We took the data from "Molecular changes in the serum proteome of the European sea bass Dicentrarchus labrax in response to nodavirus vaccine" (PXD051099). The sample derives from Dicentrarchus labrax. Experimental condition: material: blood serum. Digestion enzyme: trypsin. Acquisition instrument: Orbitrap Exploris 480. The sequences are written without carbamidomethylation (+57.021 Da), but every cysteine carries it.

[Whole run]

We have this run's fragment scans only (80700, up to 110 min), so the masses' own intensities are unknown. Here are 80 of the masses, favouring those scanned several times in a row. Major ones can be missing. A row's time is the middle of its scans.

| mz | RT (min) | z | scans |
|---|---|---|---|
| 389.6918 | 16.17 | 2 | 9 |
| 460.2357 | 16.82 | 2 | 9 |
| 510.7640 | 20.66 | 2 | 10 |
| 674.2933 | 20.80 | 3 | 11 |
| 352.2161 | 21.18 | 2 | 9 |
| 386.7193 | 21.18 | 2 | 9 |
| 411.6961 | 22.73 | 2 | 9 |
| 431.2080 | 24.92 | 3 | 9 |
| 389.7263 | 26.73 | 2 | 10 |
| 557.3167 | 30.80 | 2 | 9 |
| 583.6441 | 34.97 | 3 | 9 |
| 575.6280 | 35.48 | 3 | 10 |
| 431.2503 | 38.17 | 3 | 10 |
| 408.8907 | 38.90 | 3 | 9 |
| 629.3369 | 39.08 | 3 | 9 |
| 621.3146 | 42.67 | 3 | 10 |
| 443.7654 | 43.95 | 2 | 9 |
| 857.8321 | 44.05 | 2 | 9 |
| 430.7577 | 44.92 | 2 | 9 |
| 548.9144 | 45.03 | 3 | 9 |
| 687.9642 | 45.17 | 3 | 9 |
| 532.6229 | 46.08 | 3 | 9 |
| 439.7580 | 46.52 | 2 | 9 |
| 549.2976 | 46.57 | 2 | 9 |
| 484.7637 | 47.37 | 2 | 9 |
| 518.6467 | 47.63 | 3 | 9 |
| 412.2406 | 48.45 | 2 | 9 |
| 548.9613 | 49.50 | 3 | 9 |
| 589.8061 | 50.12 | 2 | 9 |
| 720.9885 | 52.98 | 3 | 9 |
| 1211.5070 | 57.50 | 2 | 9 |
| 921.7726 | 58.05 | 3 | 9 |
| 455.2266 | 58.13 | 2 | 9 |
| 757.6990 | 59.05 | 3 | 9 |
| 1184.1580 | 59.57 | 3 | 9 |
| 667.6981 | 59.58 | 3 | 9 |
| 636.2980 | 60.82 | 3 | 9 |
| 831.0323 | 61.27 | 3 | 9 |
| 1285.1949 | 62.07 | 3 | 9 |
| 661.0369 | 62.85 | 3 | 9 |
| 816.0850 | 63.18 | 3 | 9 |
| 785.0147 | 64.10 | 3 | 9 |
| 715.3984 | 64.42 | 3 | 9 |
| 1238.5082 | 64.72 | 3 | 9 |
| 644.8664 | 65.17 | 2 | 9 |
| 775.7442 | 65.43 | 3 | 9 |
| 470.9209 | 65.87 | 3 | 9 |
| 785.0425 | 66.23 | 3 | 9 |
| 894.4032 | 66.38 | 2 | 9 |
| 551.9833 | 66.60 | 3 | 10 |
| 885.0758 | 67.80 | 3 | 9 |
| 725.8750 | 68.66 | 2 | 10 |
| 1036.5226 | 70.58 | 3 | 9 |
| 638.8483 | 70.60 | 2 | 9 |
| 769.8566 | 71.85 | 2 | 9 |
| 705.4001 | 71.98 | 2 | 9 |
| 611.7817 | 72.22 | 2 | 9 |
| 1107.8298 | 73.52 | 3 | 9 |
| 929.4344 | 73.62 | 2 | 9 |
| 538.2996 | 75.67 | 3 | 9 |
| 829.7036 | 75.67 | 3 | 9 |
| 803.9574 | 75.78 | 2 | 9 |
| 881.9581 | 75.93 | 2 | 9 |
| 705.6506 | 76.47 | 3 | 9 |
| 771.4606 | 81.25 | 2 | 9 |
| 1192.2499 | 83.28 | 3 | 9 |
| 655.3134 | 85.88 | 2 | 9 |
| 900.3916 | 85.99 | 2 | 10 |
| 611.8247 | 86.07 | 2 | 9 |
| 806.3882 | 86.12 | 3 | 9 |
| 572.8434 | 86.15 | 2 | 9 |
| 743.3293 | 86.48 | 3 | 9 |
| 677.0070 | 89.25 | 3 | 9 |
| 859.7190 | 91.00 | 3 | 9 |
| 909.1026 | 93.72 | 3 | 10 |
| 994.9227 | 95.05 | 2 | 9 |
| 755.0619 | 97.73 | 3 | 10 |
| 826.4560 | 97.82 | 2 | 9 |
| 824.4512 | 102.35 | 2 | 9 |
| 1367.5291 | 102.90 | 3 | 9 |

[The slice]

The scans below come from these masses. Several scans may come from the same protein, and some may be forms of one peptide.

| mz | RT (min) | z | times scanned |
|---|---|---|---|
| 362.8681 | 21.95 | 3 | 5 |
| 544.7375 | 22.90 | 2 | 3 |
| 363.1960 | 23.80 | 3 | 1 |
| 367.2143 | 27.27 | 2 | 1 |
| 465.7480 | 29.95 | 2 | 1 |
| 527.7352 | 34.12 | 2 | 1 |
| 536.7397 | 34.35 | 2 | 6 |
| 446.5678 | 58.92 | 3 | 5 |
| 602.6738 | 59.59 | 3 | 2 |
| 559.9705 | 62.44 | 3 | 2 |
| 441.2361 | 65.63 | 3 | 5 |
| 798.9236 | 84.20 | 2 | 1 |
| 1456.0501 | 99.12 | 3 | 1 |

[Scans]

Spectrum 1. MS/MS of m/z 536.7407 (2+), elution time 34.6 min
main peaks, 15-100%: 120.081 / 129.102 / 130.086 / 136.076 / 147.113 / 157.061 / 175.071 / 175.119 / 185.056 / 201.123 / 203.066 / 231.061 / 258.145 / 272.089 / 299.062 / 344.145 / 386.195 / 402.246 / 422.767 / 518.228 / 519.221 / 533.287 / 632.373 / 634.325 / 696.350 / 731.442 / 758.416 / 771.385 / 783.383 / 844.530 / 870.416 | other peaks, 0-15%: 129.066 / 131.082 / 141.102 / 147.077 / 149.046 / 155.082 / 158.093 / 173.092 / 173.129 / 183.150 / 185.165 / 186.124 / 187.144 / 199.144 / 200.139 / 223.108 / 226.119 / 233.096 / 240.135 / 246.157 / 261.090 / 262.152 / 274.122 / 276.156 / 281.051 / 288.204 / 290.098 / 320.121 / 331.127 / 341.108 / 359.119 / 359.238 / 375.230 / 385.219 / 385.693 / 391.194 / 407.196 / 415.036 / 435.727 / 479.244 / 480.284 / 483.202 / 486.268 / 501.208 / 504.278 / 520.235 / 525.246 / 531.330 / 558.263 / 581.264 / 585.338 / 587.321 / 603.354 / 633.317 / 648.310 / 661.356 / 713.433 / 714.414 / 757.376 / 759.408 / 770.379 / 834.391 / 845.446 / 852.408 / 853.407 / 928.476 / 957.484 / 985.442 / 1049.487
Assignments:
175.12 y1 +R
288.20 y2 +I
402.25 y3 +N
533.29 y4 +M
696.35 y5 +Y
783.38 y6 +S
870.42 y7 +S
985.44 y8 +D
203.07 b2 +SD
290.10 b3 +S
158.09 y1-17
385.22 y3-17
852.41 y7-18
185.06 b2-18
272.09 b3-18
359.12 b4-18
175.07 a2
136.08 Imm-Y
853.41 y7-18 M+1
Leading candidate: SDSSYMNIR
Conf.: confident, 99%

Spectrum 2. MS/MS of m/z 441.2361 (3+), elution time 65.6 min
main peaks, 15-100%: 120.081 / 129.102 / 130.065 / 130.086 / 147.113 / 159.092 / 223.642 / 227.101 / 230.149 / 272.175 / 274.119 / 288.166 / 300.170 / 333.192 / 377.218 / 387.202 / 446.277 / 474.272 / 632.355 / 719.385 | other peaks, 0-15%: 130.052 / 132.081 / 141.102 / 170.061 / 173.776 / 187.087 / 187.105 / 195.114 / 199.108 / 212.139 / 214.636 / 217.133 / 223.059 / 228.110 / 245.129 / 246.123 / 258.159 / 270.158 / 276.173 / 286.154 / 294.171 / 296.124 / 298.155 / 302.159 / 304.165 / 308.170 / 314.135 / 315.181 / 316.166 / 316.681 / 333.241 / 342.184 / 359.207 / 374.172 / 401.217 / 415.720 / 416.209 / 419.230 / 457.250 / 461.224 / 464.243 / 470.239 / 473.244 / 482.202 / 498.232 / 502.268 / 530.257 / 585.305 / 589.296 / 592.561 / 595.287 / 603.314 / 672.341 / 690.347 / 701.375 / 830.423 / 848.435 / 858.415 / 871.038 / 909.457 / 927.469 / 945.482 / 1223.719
Assignments:
147.11 y1 +K
333.19 y2 +W
446.28 y3 +L
223.64 y3(2+)
632.36 y4 +W
316.68 y4(2+)
719.39 y5 +S
848.44 y6 +E
945.48 y7 +P
473.24 y7(2+)
230.15 b2 +TK
377.22 b3 +F
474.27 b4 +P
603.31 b5 +E
302.16 b5(2+)
690.35 b6 +S
129.10 y1-18
130.09 y1-17
315.18 y2-18
316.17 y2-17
308.17 y4-17(2+)
701.38 y5-18
830.42 y6-18
416.21 y6-17(2+)
927.47 y7-18
464.24 y7-18(2+)
212.14 b2-18
359.21 b3-18
585.31 b5-18
672.34 b6-18
858.42 b7-18
199.11 internal PE-28
217.13 internal FP-28
227.10 internal PE
245.13 internal FP
246.12 internal SW-28
272.18 internal WL-28
274.12 internal SW
276.17 internal KF
296.12 internal PES-18
300.17 internal WL
314.14 internal PES
374.17 internal FPE
387.20 internal SWL
502.27 internal KFPE
120.08 Imm-F
159.09 Imm-W
Leading candidate: TKFPESWLWK
Conf.: confident, 99%

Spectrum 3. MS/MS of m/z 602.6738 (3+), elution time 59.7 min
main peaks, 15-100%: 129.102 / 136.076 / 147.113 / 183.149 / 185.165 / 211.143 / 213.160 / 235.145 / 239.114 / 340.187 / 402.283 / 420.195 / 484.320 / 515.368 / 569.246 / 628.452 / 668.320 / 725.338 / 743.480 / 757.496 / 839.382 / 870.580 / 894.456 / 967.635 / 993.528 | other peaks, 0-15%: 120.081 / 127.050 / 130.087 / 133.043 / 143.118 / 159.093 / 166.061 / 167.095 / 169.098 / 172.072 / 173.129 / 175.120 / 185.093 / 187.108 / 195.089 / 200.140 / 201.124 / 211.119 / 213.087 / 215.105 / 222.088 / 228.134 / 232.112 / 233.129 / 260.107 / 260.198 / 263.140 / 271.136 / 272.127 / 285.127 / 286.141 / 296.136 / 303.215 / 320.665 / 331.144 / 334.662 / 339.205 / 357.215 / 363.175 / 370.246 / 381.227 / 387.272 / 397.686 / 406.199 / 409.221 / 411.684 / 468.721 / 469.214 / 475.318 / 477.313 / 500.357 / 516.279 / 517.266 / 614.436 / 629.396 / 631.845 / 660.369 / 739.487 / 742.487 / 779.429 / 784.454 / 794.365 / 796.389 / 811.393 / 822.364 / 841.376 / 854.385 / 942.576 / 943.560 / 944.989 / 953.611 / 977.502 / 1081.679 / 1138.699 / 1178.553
Assignments:
147.11 y1 +K
303.22 y2 +R
402.28 y3 +V
515.37 y4 +I
628.45 y5 +I
757.50 y6 +E
870.58 y7 +L
967.64 y8 +P
484.32 y8(2+)
1081.68 y9 +N
1138.70 y10 +G
784.45 y14(2+)
239.11 b2 +TH
296.14 b3 +G
409.22 b4 +I
569.25 b5 +C
285.13 b5(2+)
668.32 b6 +V
334.66 b6(2+)
725.34 b7 +G
363.18 b7(2+)
839.38 b8 +N
420.20 b8(2+)
468.72 b9(2+) +P
1178.55 b11 +LE
129.10 y1-18
130.09 y1-17
739.49 y6-18
370.25 y6-18(2+)
475.32 y8-18(2+)
822.36 b8-17
411.68 b8-17(2+)
211.12 a2
381.23 a4
811.39 a8
167.10 internal HG-28
172.07 internal GN
183.15 internal PL-28
185.17 internal IV-28
195.09 internal HG
211.14 internal PL
213.16 internal IV
232.11 internal CV-28
260.11 internal CV
331.14 internal GIC
340.19 internal PLE
133.04 Imm-C(cam)
Leading candidate: THGICVGNPLEIIVRK
Conf.: confident, 99%

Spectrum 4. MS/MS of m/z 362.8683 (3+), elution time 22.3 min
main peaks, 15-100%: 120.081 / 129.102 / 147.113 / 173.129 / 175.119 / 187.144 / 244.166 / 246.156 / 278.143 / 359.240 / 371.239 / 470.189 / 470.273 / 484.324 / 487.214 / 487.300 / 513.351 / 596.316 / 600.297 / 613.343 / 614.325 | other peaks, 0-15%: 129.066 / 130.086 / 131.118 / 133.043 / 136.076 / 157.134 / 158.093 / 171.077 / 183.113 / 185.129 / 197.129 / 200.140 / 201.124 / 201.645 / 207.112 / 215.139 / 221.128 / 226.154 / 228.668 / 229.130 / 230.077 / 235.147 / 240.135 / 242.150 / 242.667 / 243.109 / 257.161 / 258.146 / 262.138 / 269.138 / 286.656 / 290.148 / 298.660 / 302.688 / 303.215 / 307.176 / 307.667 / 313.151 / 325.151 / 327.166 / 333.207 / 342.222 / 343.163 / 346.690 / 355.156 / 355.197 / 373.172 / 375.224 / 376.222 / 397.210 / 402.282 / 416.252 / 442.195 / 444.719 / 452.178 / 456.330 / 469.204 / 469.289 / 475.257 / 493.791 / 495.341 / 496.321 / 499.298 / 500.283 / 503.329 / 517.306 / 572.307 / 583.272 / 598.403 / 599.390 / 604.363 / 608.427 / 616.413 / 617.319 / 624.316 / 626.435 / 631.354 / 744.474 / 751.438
Assignments:
175.12 y1 +R
246.16 y2 +A
359.24 y3 +L
487.30 y4 +Q
258.15 b2 +KE
373.17 b3 +D
487.21 b4 +N
600.30 b5 +L
158.09 y1-17
229.13 y2-17
469.29 y4-18
470.27 y4-17
240.14 b2-18
469.20 b4-18
470.19 b4-17
583.27 b5-17
572.31 a5
343.16 internal DNL
Leading candidate: KEDNLQLAR
Conf.: confident, 99%

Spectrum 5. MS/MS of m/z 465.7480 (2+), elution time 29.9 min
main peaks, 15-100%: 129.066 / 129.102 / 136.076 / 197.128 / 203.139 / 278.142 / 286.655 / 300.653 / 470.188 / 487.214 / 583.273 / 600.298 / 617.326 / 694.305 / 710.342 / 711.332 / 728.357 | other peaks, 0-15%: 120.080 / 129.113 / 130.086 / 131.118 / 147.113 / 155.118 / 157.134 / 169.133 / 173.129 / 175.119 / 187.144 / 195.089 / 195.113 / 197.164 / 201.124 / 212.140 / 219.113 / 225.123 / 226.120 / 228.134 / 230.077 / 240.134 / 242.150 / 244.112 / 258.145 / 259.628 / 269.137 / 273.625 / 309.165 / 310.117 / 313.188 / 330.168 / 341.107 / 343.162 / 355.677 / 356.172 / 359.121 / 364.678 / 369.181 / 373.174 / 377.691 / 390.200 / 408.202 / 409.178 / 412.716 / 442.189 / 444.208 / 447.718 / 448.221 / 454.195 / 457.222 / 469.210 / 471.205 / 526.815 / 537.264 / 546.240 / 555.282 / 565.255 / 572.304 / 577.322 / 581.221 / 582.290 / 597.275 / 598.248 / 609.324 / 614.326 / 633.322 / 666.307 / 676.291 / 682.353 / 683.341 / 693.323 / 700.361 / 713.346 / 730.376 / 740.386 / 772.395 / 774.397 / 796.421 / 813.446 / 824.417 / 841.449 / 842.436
Against scan 4, the neutral mass is about 156.10 Da lighter. The peaks in common include that scan's b2, b3, b4 and b5. Moved by the same mass: that scan's y3 to 203.14 (y2 here).
Assignments:
203.14 y2 +LA
258.15 b2 +KE
373.17 b3 +D
487.21 b4 +N
244.11 b4(2+)
600.30 b5 +L
300.65 b5(2+)
728.36 b6 +Q
364.68 b6(2+)
313.19 y3-18
240.13 b2-18
470.19 b4-17
582.29 b5-18
583.27 b5-17
710.34 b6-18
711.33 b6-17
355.68 b6-18(2+)
356.17 b6-17(2+)
824.42 b7-17
572.30 a5
700.36 a6
228.13 internal NL
230.08 internal DN
242.15 internal LQ
341.11 internal EDN-18
343.16 internal DNL
359.12 internal EDN
Leading candidate: KEDNLQLA
Conf.: confident, 98%

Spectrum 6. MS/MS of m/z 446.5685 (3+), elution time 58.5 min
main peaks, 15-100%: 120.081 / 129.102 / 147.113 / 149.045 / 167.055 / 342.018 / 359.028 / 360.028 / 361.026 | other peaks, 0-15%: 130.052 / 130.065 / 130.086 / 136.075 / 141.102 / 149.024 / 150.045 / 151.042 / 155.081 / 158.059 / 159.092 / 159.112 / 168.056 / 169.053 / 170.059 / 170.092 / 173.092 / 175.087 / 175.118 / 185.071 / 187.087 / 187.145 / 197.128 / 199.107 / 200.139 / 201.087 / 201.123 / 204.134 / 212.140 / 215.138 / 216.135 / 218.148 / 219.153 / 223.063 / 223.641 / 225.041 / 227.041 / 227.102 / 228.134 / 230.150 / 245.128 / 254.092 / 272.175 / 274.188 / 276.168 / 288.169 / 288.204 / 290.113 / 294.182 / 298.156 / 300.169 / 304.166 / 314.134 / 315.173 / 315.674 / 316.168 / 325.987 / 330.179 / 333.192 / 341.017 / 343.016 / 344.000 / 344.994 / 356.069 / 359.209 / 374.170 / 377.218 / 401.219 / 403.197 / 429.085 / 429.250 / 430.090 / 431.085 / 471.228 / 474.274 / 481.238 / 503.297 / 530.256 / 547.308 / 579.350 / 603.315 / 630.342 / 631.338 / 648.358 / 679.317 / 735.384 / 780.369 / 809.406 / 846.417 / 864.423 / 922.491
Against scan 2, the neutral mass is about 16.00 Da heavier. Recurring here: scan 2's b2, b3, b4, b5, y1, y2 and y3(2+). Moved by the same mass, divided by the ion's charge: scan 2's y5 to 735.38, y6 to 864.42, y7(2+) to 481.24.
Assignments:
147.11 y1 +K
333.19 y2 +W
223.64 y3(2+) +L
735.38 y5 +SW(ox)
864.42 y6 +E
481.24 y7(2+) +P
230.15 b2 +TK
377.22 b3 +F
474.27 b4 +P
603.32 b5 +E
129.10 y1-18
130.09 y1-17
316.17 y2-17
429.25 y3-17
630.34 y4-18
846.42 y6-18
212.14 b2-18
359.21 b3-18
120.08 Imm-F
159.09 Imm-W
Leading candidate: TKFPESW(ox)LWK
Conf.: leaning, 75%

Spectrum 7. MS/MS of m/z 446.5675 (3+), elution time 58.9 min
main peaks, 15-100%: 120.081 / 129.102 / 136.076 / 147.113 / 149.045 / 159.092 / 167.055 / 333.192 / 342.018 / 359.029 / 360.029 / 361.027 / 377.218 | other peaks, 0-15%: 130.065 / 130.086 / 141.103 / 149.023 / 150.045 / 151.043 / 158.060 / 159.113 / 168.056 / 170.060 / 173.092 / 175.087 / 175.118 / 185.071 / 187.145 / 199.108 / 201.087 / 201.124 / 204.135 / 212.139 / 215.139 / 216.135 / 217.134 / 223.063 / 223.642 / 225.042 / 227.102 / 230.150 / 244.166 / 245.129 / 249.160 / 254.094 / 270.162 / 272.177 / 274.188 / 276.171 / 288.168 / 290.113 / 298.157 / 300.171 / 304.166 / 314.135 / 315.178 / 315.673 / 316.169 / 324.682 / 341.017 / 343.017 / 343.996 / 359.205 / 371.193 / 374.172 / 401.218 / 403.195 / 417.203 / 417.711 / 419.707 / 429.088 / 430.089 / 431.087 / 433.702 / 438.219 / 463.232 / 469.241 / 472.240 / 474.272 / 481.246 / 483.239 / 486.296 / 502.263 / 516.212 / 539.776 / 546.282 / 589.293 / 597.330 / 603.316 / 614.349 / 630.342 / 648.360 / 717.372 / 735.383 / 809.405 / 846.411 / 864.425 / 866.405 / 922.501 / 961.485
Against scan 2, the neutral mass is about 15.99 Da heavier. Shared peaks include scan 2's b2, b3, b4, b5, y1, y2 and y3(2+). Shifted by that mass, divided by the ion's charge: scan 2's y4 to 648.36, y4(2+) to 324.68, y5 to 735.38, y6 to 864.43, y7 to 961.49.
Assignments:
147.11 y1 +K
333.19 y2 +W
223.64 y3(2+) +L
648.36 y4 +W(ox)
324.68 y4(2+)
735.38 y5 +S
864.43 y6 +E
961.49 y7 +P
481.25 y7(2+)
230.15 b2 +TK
377.22 b3 +F
474.27 b4 +P
603.32 b5 +E
129.10 y1-18
130.09 y1-17
316.17 y2-17
630.34 y4-18
717.37 y5-18
846.41 y6-18
472.24 y7-18(2+)
212.14 b2-18
359.21 b3-18
314.14 internal PES
374.17 internal FPE
403.20 internal SW(ox)L
516.21 internal PESW(ox)
120.08 Imm-F
159.09 Imm-W
Leading candidate: TKFPESW(ox)LWK
Conf.: fairly confident, 90%

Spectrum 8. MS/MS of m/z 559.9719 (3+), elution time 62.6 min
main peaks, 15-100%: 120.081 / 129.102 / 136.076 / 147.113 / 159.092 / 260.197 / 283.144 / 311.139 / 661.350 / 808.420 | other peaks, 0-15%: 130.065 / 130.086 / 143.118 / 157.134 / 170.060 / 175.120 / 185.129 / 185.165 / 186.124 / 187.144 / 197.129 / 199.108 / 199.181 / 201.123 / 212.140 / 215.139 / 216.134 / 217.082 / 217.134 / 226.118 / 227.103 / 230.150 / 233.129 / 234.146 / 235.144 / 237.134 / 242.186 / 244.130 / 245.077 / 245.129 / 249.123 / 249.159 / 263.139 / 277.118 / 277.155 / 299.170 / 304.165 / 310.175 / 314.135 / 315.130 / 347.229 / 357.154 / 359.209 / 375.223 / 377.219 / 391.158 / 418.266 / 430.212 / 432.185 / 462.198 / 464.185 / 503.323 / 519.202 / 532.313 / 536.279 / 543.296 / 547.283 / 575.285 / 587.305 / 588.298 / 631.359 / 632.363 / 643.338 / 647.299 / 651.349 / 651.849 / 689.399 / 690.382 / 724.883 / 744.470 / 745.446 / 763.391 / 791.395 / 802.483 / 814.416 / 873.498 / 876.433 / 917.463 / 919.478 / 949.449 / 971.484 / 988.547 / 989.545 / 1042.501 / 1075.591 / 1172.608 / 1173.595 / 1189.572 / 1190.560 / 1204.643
Compared with scan 2, the neutral mass is about 356.21 Da heavier. Shared peaks include that scan's b2, b3 and y1. Shifted by that mass, divided by the ion's charge: that scan's y2 to 689.40 (y5 here), y3 to 802.48 (y6 here), y5 to 1075.59 (y8 here), y6 to 1204.64 (y9 here), y7(2+) to 651.35 (y10(2+) here).
Assignments:
147.11 y1 +K
260.20 y2 +I
375.22 y3 +D
503.32 y4 +K
689.40 y5 +W
802.48 y6 +L
1075.59 y8 +SW
1204.64 y9 +E
651.35 y10(2+) +P
724.88 y11(2+) +F
230.15 b2 +TK
377.22 b3 +F
876.43 b7
588.30 b9(2+) +LW
129.10 y1-18
130.09 y1-17
242.19 y2-18
212.14 b2-18
359.21 b3-18
643.34 b10-18(2+)
314.14 internal PES
430.21 internal WKD
543.30 internal LWKD
120.08 Imm-F
159.09 Imm-W
651.85 y10(2+) M+1
Leading candidate: TKFPESWLWKDIK
Conf.: confident, 99%
Probably co-isolated: FYFENALSK (2+), giving y2 234.15, b2 311.14, y3 347.23, y4 418.27, y5 532.31, y6 661.35, y7 808.42, y8 971.48

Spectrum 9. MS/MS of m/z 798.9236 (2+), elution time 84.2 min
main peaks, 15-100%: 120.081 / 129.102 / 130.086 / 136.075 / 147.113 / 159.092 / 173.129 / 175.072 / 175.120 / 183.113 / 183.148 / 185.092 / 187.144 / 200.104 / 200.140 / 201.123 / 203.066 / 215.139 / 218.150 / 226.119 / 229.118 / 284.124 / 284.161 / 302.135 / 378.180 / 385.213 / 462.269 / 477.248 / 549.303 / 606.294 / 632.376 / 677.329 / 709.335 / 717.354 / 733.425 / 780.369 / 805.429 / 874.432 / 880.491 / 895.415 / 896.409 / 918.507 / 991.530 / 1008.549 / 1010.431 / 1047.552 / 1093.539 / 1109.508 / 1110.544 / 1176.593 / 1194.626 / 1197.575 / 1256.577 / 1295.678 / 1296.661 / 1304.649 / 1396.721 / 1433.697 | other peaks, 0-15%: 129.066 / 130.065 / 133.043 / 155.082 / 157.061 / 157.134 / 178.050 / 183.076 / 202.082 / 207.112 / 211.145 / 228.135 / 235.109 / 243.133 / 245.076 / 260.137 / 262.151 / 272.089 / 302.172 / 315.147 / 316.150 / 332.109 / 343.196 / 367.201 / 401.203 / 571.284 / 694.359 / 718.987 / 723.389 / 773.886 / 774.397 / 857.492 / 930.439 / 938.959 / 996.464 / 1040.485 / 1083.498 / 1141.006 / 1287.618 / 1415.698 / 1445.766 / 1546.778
Assignments:
175.12 y1 +R
262.15 y2 +S
462.27 y4 +SL
632.38 y6 +GI
733.43 y7 +T
880.49 y8 +F
1008.55 y9 +Q
1194.63 y10 +W
1295.68 y11 +T
1396.72 y12 +T
201.12 b2 +SI
302.17 b3 +T
717.35 b6 +TWQ
991.53 y9-17
183.11 b2-18
284.16 b3-18
385.21 b4-18
571.28 b5-18
173.13 a2
120.08 Imm-F
159.09 Imm-W
Leading candidate: SITTWQFTGISLSR
Conf.: confident, 99%

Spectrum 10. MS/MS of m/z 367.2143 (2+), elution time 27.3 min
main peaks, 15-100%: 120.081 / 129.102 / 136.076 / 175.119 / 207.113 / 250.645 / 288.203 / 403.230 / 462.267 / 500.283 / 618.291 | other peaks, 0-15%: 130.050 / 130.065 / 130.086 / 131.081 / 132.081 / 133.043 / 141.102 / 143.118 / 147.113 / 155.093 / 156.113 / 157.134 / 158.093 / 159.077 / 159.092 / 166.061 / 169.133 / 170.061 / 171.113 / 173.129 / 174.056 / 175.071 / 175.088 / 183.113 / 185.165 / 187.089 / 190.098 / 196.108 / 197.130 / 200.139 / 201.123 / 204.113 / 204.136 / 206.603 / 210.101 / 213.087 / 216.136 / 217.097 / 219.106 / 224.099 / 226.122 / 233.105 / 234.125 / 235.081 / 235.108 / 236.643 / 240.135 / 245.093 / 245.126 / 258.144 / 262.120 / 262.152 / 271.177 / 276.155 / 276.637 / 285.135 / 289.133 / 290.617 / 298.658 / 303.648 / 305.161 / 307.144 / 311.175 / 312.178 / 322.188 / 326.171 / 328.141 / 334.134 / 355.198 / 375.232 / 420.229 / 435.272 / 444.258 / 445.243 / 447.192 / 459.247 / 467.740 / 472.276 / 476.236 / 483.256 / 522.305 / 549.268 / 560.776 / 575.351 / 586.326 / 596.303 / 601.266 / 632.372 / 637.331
Compared with scan 9, the neutral mass is about 863.42 Da lighter. Recurring here: scan 9's y1, y2, y4 and y6.
Assignments:
175.12 y1 +R
262.15 y2 +S
375.23 y3 +L
462.27 y4 +S
575.35 y5 +I
632.37 y6 +G
159.08 b2 +TG
472.28 b5 +ISL
158.09 y1-17
245.13 y2-17
444.26 y4-18
445.24 y4-17
131.08 a2
Leading candidate: TGISLSR
Conf.: confident, 99%

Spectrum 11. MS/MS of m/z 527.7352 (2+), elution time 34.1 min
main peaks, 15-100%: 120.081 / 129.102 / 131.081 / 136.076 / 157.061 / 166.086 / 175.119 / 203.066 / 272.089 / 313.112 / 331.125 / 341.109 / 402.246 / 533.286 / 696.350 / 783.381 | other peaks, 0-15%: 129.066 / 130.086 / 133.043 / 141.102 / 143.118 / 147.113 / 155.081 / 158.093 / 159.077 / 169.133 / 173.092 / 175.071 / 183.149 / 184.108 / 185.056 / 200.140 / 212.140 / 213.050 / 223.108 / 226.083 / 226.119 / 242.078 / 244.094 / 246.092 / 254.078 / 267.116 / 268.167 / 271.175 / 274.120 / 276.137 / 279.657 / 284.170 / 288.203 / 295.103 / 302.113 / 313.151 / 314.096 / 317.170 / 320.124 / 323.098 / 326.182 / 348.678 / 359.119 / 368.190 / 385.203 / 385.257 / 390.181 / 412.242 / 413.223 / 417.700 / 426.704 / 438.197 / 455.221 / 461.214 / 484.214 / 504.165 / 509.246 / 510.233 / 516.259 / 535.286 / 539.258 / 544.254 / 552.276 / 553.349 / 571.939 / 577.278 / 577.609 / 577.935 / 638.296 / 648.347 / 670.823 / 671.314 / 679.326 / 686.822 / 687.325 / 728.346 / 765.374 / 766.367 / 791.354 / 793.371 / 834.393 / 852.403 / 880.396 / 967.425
Compared with scan 1, the neutral mass is about 18.01 Da lighter. Shared peaks include scan 1's b2, y1, y2, y3, y4, y5 and y6. Moved by the same mass: that scan's b3 to 272.09, y7 to 852.40, y8 to 967.43.
Assignments:
175.12 y1 +R
288.20 y2 +I
402.25 y3 +N
533.29 y4 +M
696.35 y5 +Y
348.68 y5(2+)
783.38 y6 +S
852.40 y7 +S(-h2o)
426.70 y7(2+)
967.43 y8 +D
484.21 y8(2+)
203.07 b2 +SD
272.09 b3 +S(-h2o)
359.12 b4 +S
158.09 y1-17
271.18 y2-17
516.26 y4-17
679.33 y5-17
765.37 y6-18
834.39 y7-18
417.70 y7-18(2+)
185.06 b2-18
254.08 b3-18
341.11 b4-18
175.07 a2
244.09 a3
331.13 a4
129.07 internal S(-h2o)S-28
157.06 internal S(-h2o)S
246.09 internal MN
302.11 internal S(-h2o)SY-18
320.12 internal S(-h2o)SY
136.08 Imm-Y
Leading candidate: SDS(-h2o)SYMNIR
Conf.: fairly confident, 90%

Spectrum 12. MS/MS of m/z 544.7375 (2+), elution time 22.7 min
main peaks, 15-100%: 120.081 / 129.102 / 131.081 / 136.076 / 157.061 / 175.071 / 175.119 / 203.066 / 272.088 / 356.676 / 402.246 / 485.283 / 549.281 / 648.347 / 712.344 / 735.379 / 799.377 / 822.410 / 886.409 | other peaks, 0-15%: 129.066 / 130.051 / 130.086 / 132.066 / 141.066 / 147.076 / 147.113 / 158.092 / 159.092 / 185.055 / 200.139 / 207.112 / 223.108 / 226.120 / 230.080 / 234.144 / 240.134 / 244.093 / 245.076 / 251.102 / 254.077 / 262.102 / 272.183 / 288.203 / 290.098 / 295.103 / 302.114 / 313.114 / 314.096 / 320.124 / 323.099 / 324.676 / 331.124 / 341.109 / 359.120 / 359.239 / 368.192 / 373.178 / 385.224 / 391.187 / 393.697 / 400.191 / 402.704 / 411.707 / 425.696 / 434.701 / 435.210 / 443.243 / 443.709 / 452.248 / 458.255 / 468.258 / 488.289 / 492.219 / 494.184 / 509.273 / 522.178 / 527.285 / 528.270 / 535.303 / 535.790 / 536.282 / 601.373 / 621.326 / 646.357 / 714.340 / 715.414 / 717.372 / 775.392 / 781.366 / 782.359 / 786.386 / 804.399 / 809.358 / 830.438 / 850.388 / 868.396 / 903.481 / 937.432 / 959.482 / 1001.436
Against scan 1, this peptide measures about 15.99 Da heavier. Shared peaks include scan 1's b2, b3, y1, y2 and y3. Moved by the same mass: that scan's y4 to 549.28, y5 to 712.34, y6 to 799.38, y7 to 886.41, y8 to 1001.44.
Assignments:
175.12 y1 +R
288.20 y2 +I
402.25 y3 +N
549.28 y4 +M(ox)
712.34 y5 +Y
356.68 y5(2+)
799.38 y6 +S
400.19 y6(2+)
886.41 y7 +S
443.71 y7(2+)
1001.44 y8 +D
203.07 b2 +SD
290.10 b3 +S
158.09 y1-17
385.22 y3-17
485.28 y4-64
648.35 y5-64
324.68 y5-64(2+)
735.38 y6-64
781.37 y6-18
368.19 y6-64(2+)
391.19 y6-18(2+)
822.41 y7-64
868.40 y7-18
411.71 y7-64(2+)
434.70 y7-18(2+)
937.43 y8-64
492.22 y8-18(2+)
185.06 b2-18
272.09 b3-18
359.12 b4-18
522.18 b5-18
175.07 a2
262.10 a3
223.11 internal SY-28
251.10 internal SY
136.08 Imm-Y
Leading candidate: SDSSYM(ox)NIR
Conf.: confident, 99%

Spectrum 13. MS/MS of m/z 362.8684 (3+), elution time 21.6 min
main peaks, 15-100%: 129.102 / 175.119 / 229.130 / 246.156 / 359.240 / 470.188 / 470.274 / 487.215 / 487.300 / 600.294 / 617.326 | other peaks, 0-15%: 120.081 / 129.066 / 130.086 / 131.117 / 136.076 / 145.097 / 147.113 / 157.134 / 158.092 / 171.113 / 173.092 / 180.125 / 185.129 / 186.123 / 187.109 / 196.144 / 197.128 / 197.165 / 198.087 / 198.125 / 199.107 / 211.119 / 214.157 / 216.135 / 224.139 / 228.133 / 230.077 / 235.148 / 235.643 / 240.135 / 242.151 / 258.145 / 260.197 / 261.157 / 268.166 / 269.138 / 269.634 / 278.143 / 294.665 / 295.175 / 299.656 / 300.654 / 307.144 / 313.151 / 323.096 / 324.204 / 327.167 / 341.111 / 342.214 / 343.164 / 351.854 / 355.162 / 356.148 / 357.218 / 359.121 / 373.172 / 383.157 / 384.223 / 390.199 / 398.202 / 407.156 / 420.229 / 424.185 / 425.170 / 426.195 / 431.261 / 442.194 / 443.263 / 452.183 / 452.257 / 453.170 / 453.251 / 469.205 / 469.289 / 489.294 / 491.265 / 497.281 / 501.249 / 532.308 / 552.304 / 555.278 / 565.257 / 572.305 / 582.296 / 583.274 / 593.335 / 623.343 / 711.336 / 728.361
The same precursor as scan 4. Shared peaks include that scan's b2, b3, b4, b5, y1, y2, y3 and y4.
Assignments:
175.12 y1 +R
246.16 y2 +A
359.24 y3 +L
180.13 y3(2+)
487.30 y4 +Q
258.15 b2 +KE
373.17 b3 +D
487.22 b4 +N
600.29 b5 +L
300.65 b5(2+)
728.36 b6 +Q
158.09 y1-17
229.13 y2-17
342.21 y3-17
469.29 y4-18
470.27 y4-17
235.64 y4-17(2+)
240.14 b2-18
355.16 b3-18
356.15 b3-17
469.21 b4-18
470.19 b4-17
583.27 b5-17
711.34 b6-17
572.31 a5
157.13 internal LA-28
185.13 internal LA
214.16 internal LQ-28
228.13 internal NL
230.08 internal DN
242.15 internal LQ
341.11 internal EDN-18
343.16 internal DNL
359.12 internal EDN
Leading candidate: KEDNLQLAR
Conf.: confident, 99%

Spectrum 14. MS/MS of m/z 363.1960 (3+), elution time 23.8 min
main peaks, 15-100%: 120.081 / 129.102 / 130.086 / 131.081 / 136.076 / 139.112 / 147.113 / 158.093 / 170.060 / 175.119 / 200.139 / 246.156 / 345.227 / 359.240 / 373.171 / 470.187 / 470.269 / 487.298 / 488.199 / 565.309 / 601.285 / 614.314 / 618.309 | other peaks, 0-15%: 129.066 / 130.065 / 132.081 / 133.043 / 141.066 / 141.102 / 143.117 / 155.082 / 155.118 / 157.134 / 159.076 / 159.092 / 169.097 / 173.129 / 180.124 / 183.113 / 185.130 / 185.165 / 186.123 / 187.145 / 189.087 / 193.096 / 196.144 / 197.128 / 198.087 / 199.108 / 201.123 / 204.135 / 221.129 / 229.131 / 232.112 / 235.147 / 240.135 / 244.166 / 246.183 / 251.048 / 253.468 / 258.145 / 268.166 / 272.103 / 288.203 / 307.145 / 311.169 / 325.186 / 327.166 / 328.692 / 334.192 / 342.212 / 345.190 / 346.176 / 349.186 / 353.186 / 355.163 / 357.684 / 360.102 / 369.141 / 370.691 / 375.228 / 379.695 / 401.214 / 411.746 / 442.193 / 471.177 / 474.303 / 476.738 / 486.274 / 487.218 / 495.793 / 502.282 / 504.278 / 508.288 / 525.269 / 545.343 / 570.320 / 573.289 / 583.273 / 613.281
Compared with scan 13, the neutral mass is about 0.98 Da heavier. Shared peaks include scan 13's b2, b3, y1, y2, y3, y3(2+) and y4. Shifted by that mass: that scan's b4 to 488.20, b5 to 601.29.
Assignments:
175.12 y1 +R
246.16 y2 +A
359.24 y3 +L
180.12 y3(2+)
487.30 y4 +Q
258.15 b2 +KE
373.17 b3 +D
488.20 b4 +N(deam)
601.29 b5 +L
158.09 y1-17
229.13 y2-17
342.21 y3-17
470.27 y4-17
240.14 b2-18
355.16 b3-18
470.19 b4-18
471.18 b4-17
583.27 b5-18
573.29 a5
157.13 internal LA-28
185.13 internal LA
360.10 internal EDN(deam)
Leading candidate: KEDN(deam)LQLAR
Conf.: confident, 99%

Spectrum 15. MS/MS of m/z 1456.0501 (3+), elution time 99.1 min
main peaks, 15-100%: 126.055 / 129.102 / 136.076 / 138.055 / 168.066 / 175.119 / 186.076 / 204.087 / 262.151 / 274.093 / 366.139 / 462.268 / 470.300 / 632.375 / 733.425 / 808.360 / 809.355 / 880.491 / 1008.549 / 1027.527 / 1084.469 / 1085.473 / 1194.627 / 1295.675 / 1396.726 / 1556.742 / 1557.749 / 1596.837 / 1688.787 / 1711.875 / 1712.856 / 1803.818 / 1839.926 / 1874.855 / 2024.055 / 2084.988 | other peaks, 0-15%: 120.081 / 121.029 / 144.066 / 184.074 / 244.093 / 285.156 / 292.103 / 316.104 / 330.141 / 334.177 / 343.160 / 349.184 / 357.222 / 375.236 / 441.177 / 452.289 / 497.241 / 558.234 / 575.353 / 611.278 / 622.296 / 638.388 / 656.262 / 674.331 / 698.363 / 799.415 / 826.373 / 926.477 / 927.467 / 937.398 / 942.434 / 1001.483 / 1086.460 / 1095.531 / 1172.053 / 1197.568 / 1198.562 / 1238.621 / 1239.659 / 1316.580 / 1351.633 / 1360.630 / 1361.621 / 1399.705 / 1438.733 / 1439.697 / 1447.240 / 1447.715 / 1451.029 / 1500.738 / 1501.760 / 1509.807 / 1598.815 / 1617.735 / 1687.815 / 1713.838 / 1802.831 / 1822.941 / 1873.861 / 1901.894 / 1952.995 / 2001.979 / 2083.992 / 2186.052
Compared with scan 9, this peptide measures about 2769.30 Da heavier. Shared peaks include scan 9's y4, y6, y7, y8, y9, y10, y11 and y12.
Assignments:
175.12 y1 +R
262.15 y2 +S
375.24 y3 +L
462.27 y4 +S
575.35 y5 +I
632.38 y6 +G
733.43 y7 +T
880.49 y8 +F
1008.55 y9 +Q
1194.63 y10 +W
1295.68 y11 +T
1396.73 y12 +T
1509.81 y13 +I
1596.84 y14 +S
1711.88 y15 +D
1839.93 y16 +Q
1953.00 y17 +L
2024.06 y18 +A
470.30 b4
638.39 b6 +PA
926.48 b8 +CQ
1027.53 b9 +T
1238.62 b11 +PN
1172.05 b21(2+)
357.22 y3-18
452.29 b4-18
942.43 b17-18(2+)
1198.56 b22-18(2+)
285.16 internal NVA
343.16 internal VEN
558.23 internal PACQT
120.08 Imm-F
Leading candidate: DIKLPACQTPNCDTTSVVENVALQDSITTWQFTGISLSR
Conf.: confident, 99%

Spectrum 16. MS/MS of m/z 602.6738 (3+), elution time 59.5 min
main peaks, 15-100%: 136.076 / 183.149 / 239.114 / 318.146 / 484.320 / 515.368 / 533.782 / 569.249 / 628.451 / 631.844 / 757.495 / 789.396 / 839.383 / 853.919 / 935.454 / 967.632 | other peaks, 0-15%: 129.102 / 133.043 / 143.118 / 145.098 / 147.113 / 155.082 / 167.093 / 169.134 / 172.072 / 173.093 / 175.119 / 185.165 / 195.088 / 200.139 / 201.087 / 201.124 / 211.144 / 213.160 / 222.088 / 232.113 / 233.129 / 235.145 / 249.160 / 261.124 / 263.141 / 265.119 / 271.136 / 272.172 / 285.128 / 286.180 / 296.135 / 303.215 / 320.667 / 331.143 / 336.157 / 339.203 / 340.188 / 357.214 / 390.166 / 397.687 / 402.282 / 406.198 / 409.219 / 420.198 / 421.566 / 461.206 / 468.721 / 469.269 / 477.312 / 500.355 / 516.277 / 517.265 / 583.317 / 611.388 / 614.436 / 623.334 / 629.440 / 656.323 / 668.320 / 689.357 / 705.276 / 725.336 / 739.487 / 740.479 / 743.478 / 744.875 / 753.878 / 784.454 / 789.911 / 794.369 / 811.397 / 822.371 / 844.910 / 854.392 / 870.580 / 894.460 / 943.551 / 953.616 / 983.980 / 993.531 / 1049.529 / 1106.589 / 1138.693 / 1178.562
Same precursor as scan 3 and at about the same time. Shared peaks include scan 3's y4, y5, y6, y7, y8, y8(2+), y10 and y14(2+).
Assignments:
147.11 y1 +K
303.22 y2 +R
402.28 y3 +V
515.37 y4 +I
628.45 y5 +I
757.50 y6 +E
870.58 y7 +L
967.63 y8 +P
484.32 y8(2+)
1138.69 y10 +GN
784.45 y14(2+)
239.11 b2 +TH
296.14 b3 +G
409.22 b4 +I
569.25 b5 +C
285.13 b5(2+)
668.32 b6 +V
725.34 b7 +G
839.38 b8 +N
420.20 b8(2+)
468.72 b9(2+) +P
1049.53 b10 +L
1178.56 b11 +E
129.10 y1-18
739.49 y6-18
331.14 internal GIC
340.19 internal PLE
133.04 Imm-C(cam)
Leading candidate: THGICVGNPLEIIVRK
Conf.: confident, 99%

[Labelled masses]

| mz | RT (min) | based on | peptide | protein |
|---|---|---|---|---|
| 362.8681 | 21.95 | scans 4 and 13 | KEDNLQLAR | Complement C3 (A0A8C4HN87) |
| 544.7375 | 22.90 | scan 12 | SDSSYM(ox)NIR | Complement C3 (A0A8C4HN87) |
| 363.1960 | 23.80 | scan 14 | KEDN(deam)LQLAR | Complement C3 (A0A8C4HN87) |
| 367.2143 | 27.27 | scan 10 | TGISLSR | Complement C3 (A0A8C4HN87) |
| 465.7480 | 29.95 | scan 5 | KEDNLQLA | Complement C3 (A0A8C4HN87) |
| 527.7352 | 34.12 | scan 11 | SDS(-h2o)SYMNIR | Complement C3 (A0A8C4HN87) |
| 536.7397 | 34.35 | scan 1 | SDSSYMNIR | Complement C3 (A0A8C4HN87) |
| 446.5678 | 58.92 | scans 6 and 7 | TKFPESW(ox)LWK | Complement C3 (A0A8C4HN87) |
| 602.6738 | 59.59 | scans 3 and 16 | THGICVGNPLEIIVRK | Complement C3 (A0A8C4HN87) |
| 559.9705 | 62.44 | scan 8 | TKFPESWLWKDIK | Complement C3 (A0A8C4HN87) |
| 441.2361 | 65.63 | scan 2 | TKFPESWLWK | Complement C3 (A0A8C4HN87) |
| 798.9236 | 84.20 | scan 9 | SITTWQFTGISLSR | Complement C3 (A0A8C4HN87) |
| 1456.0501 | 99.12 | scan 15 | DIKLPACQTPNCDTTSVVENVALQDSITTWQFTGISLSR | Complement C3 (A0A8C4HN87) |

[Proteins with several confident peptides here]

- Scans 1, 2, 3, 4, 5, 7, 8, 9, 10, 11, 12, 13, 14, 15 and 16: 9 peptides of Complement C3 (LOC127354389, A0A8C4HN87). These scans cover residues 725-742 and 748-812 of its 1641 residues. Scan 6 may belong here too.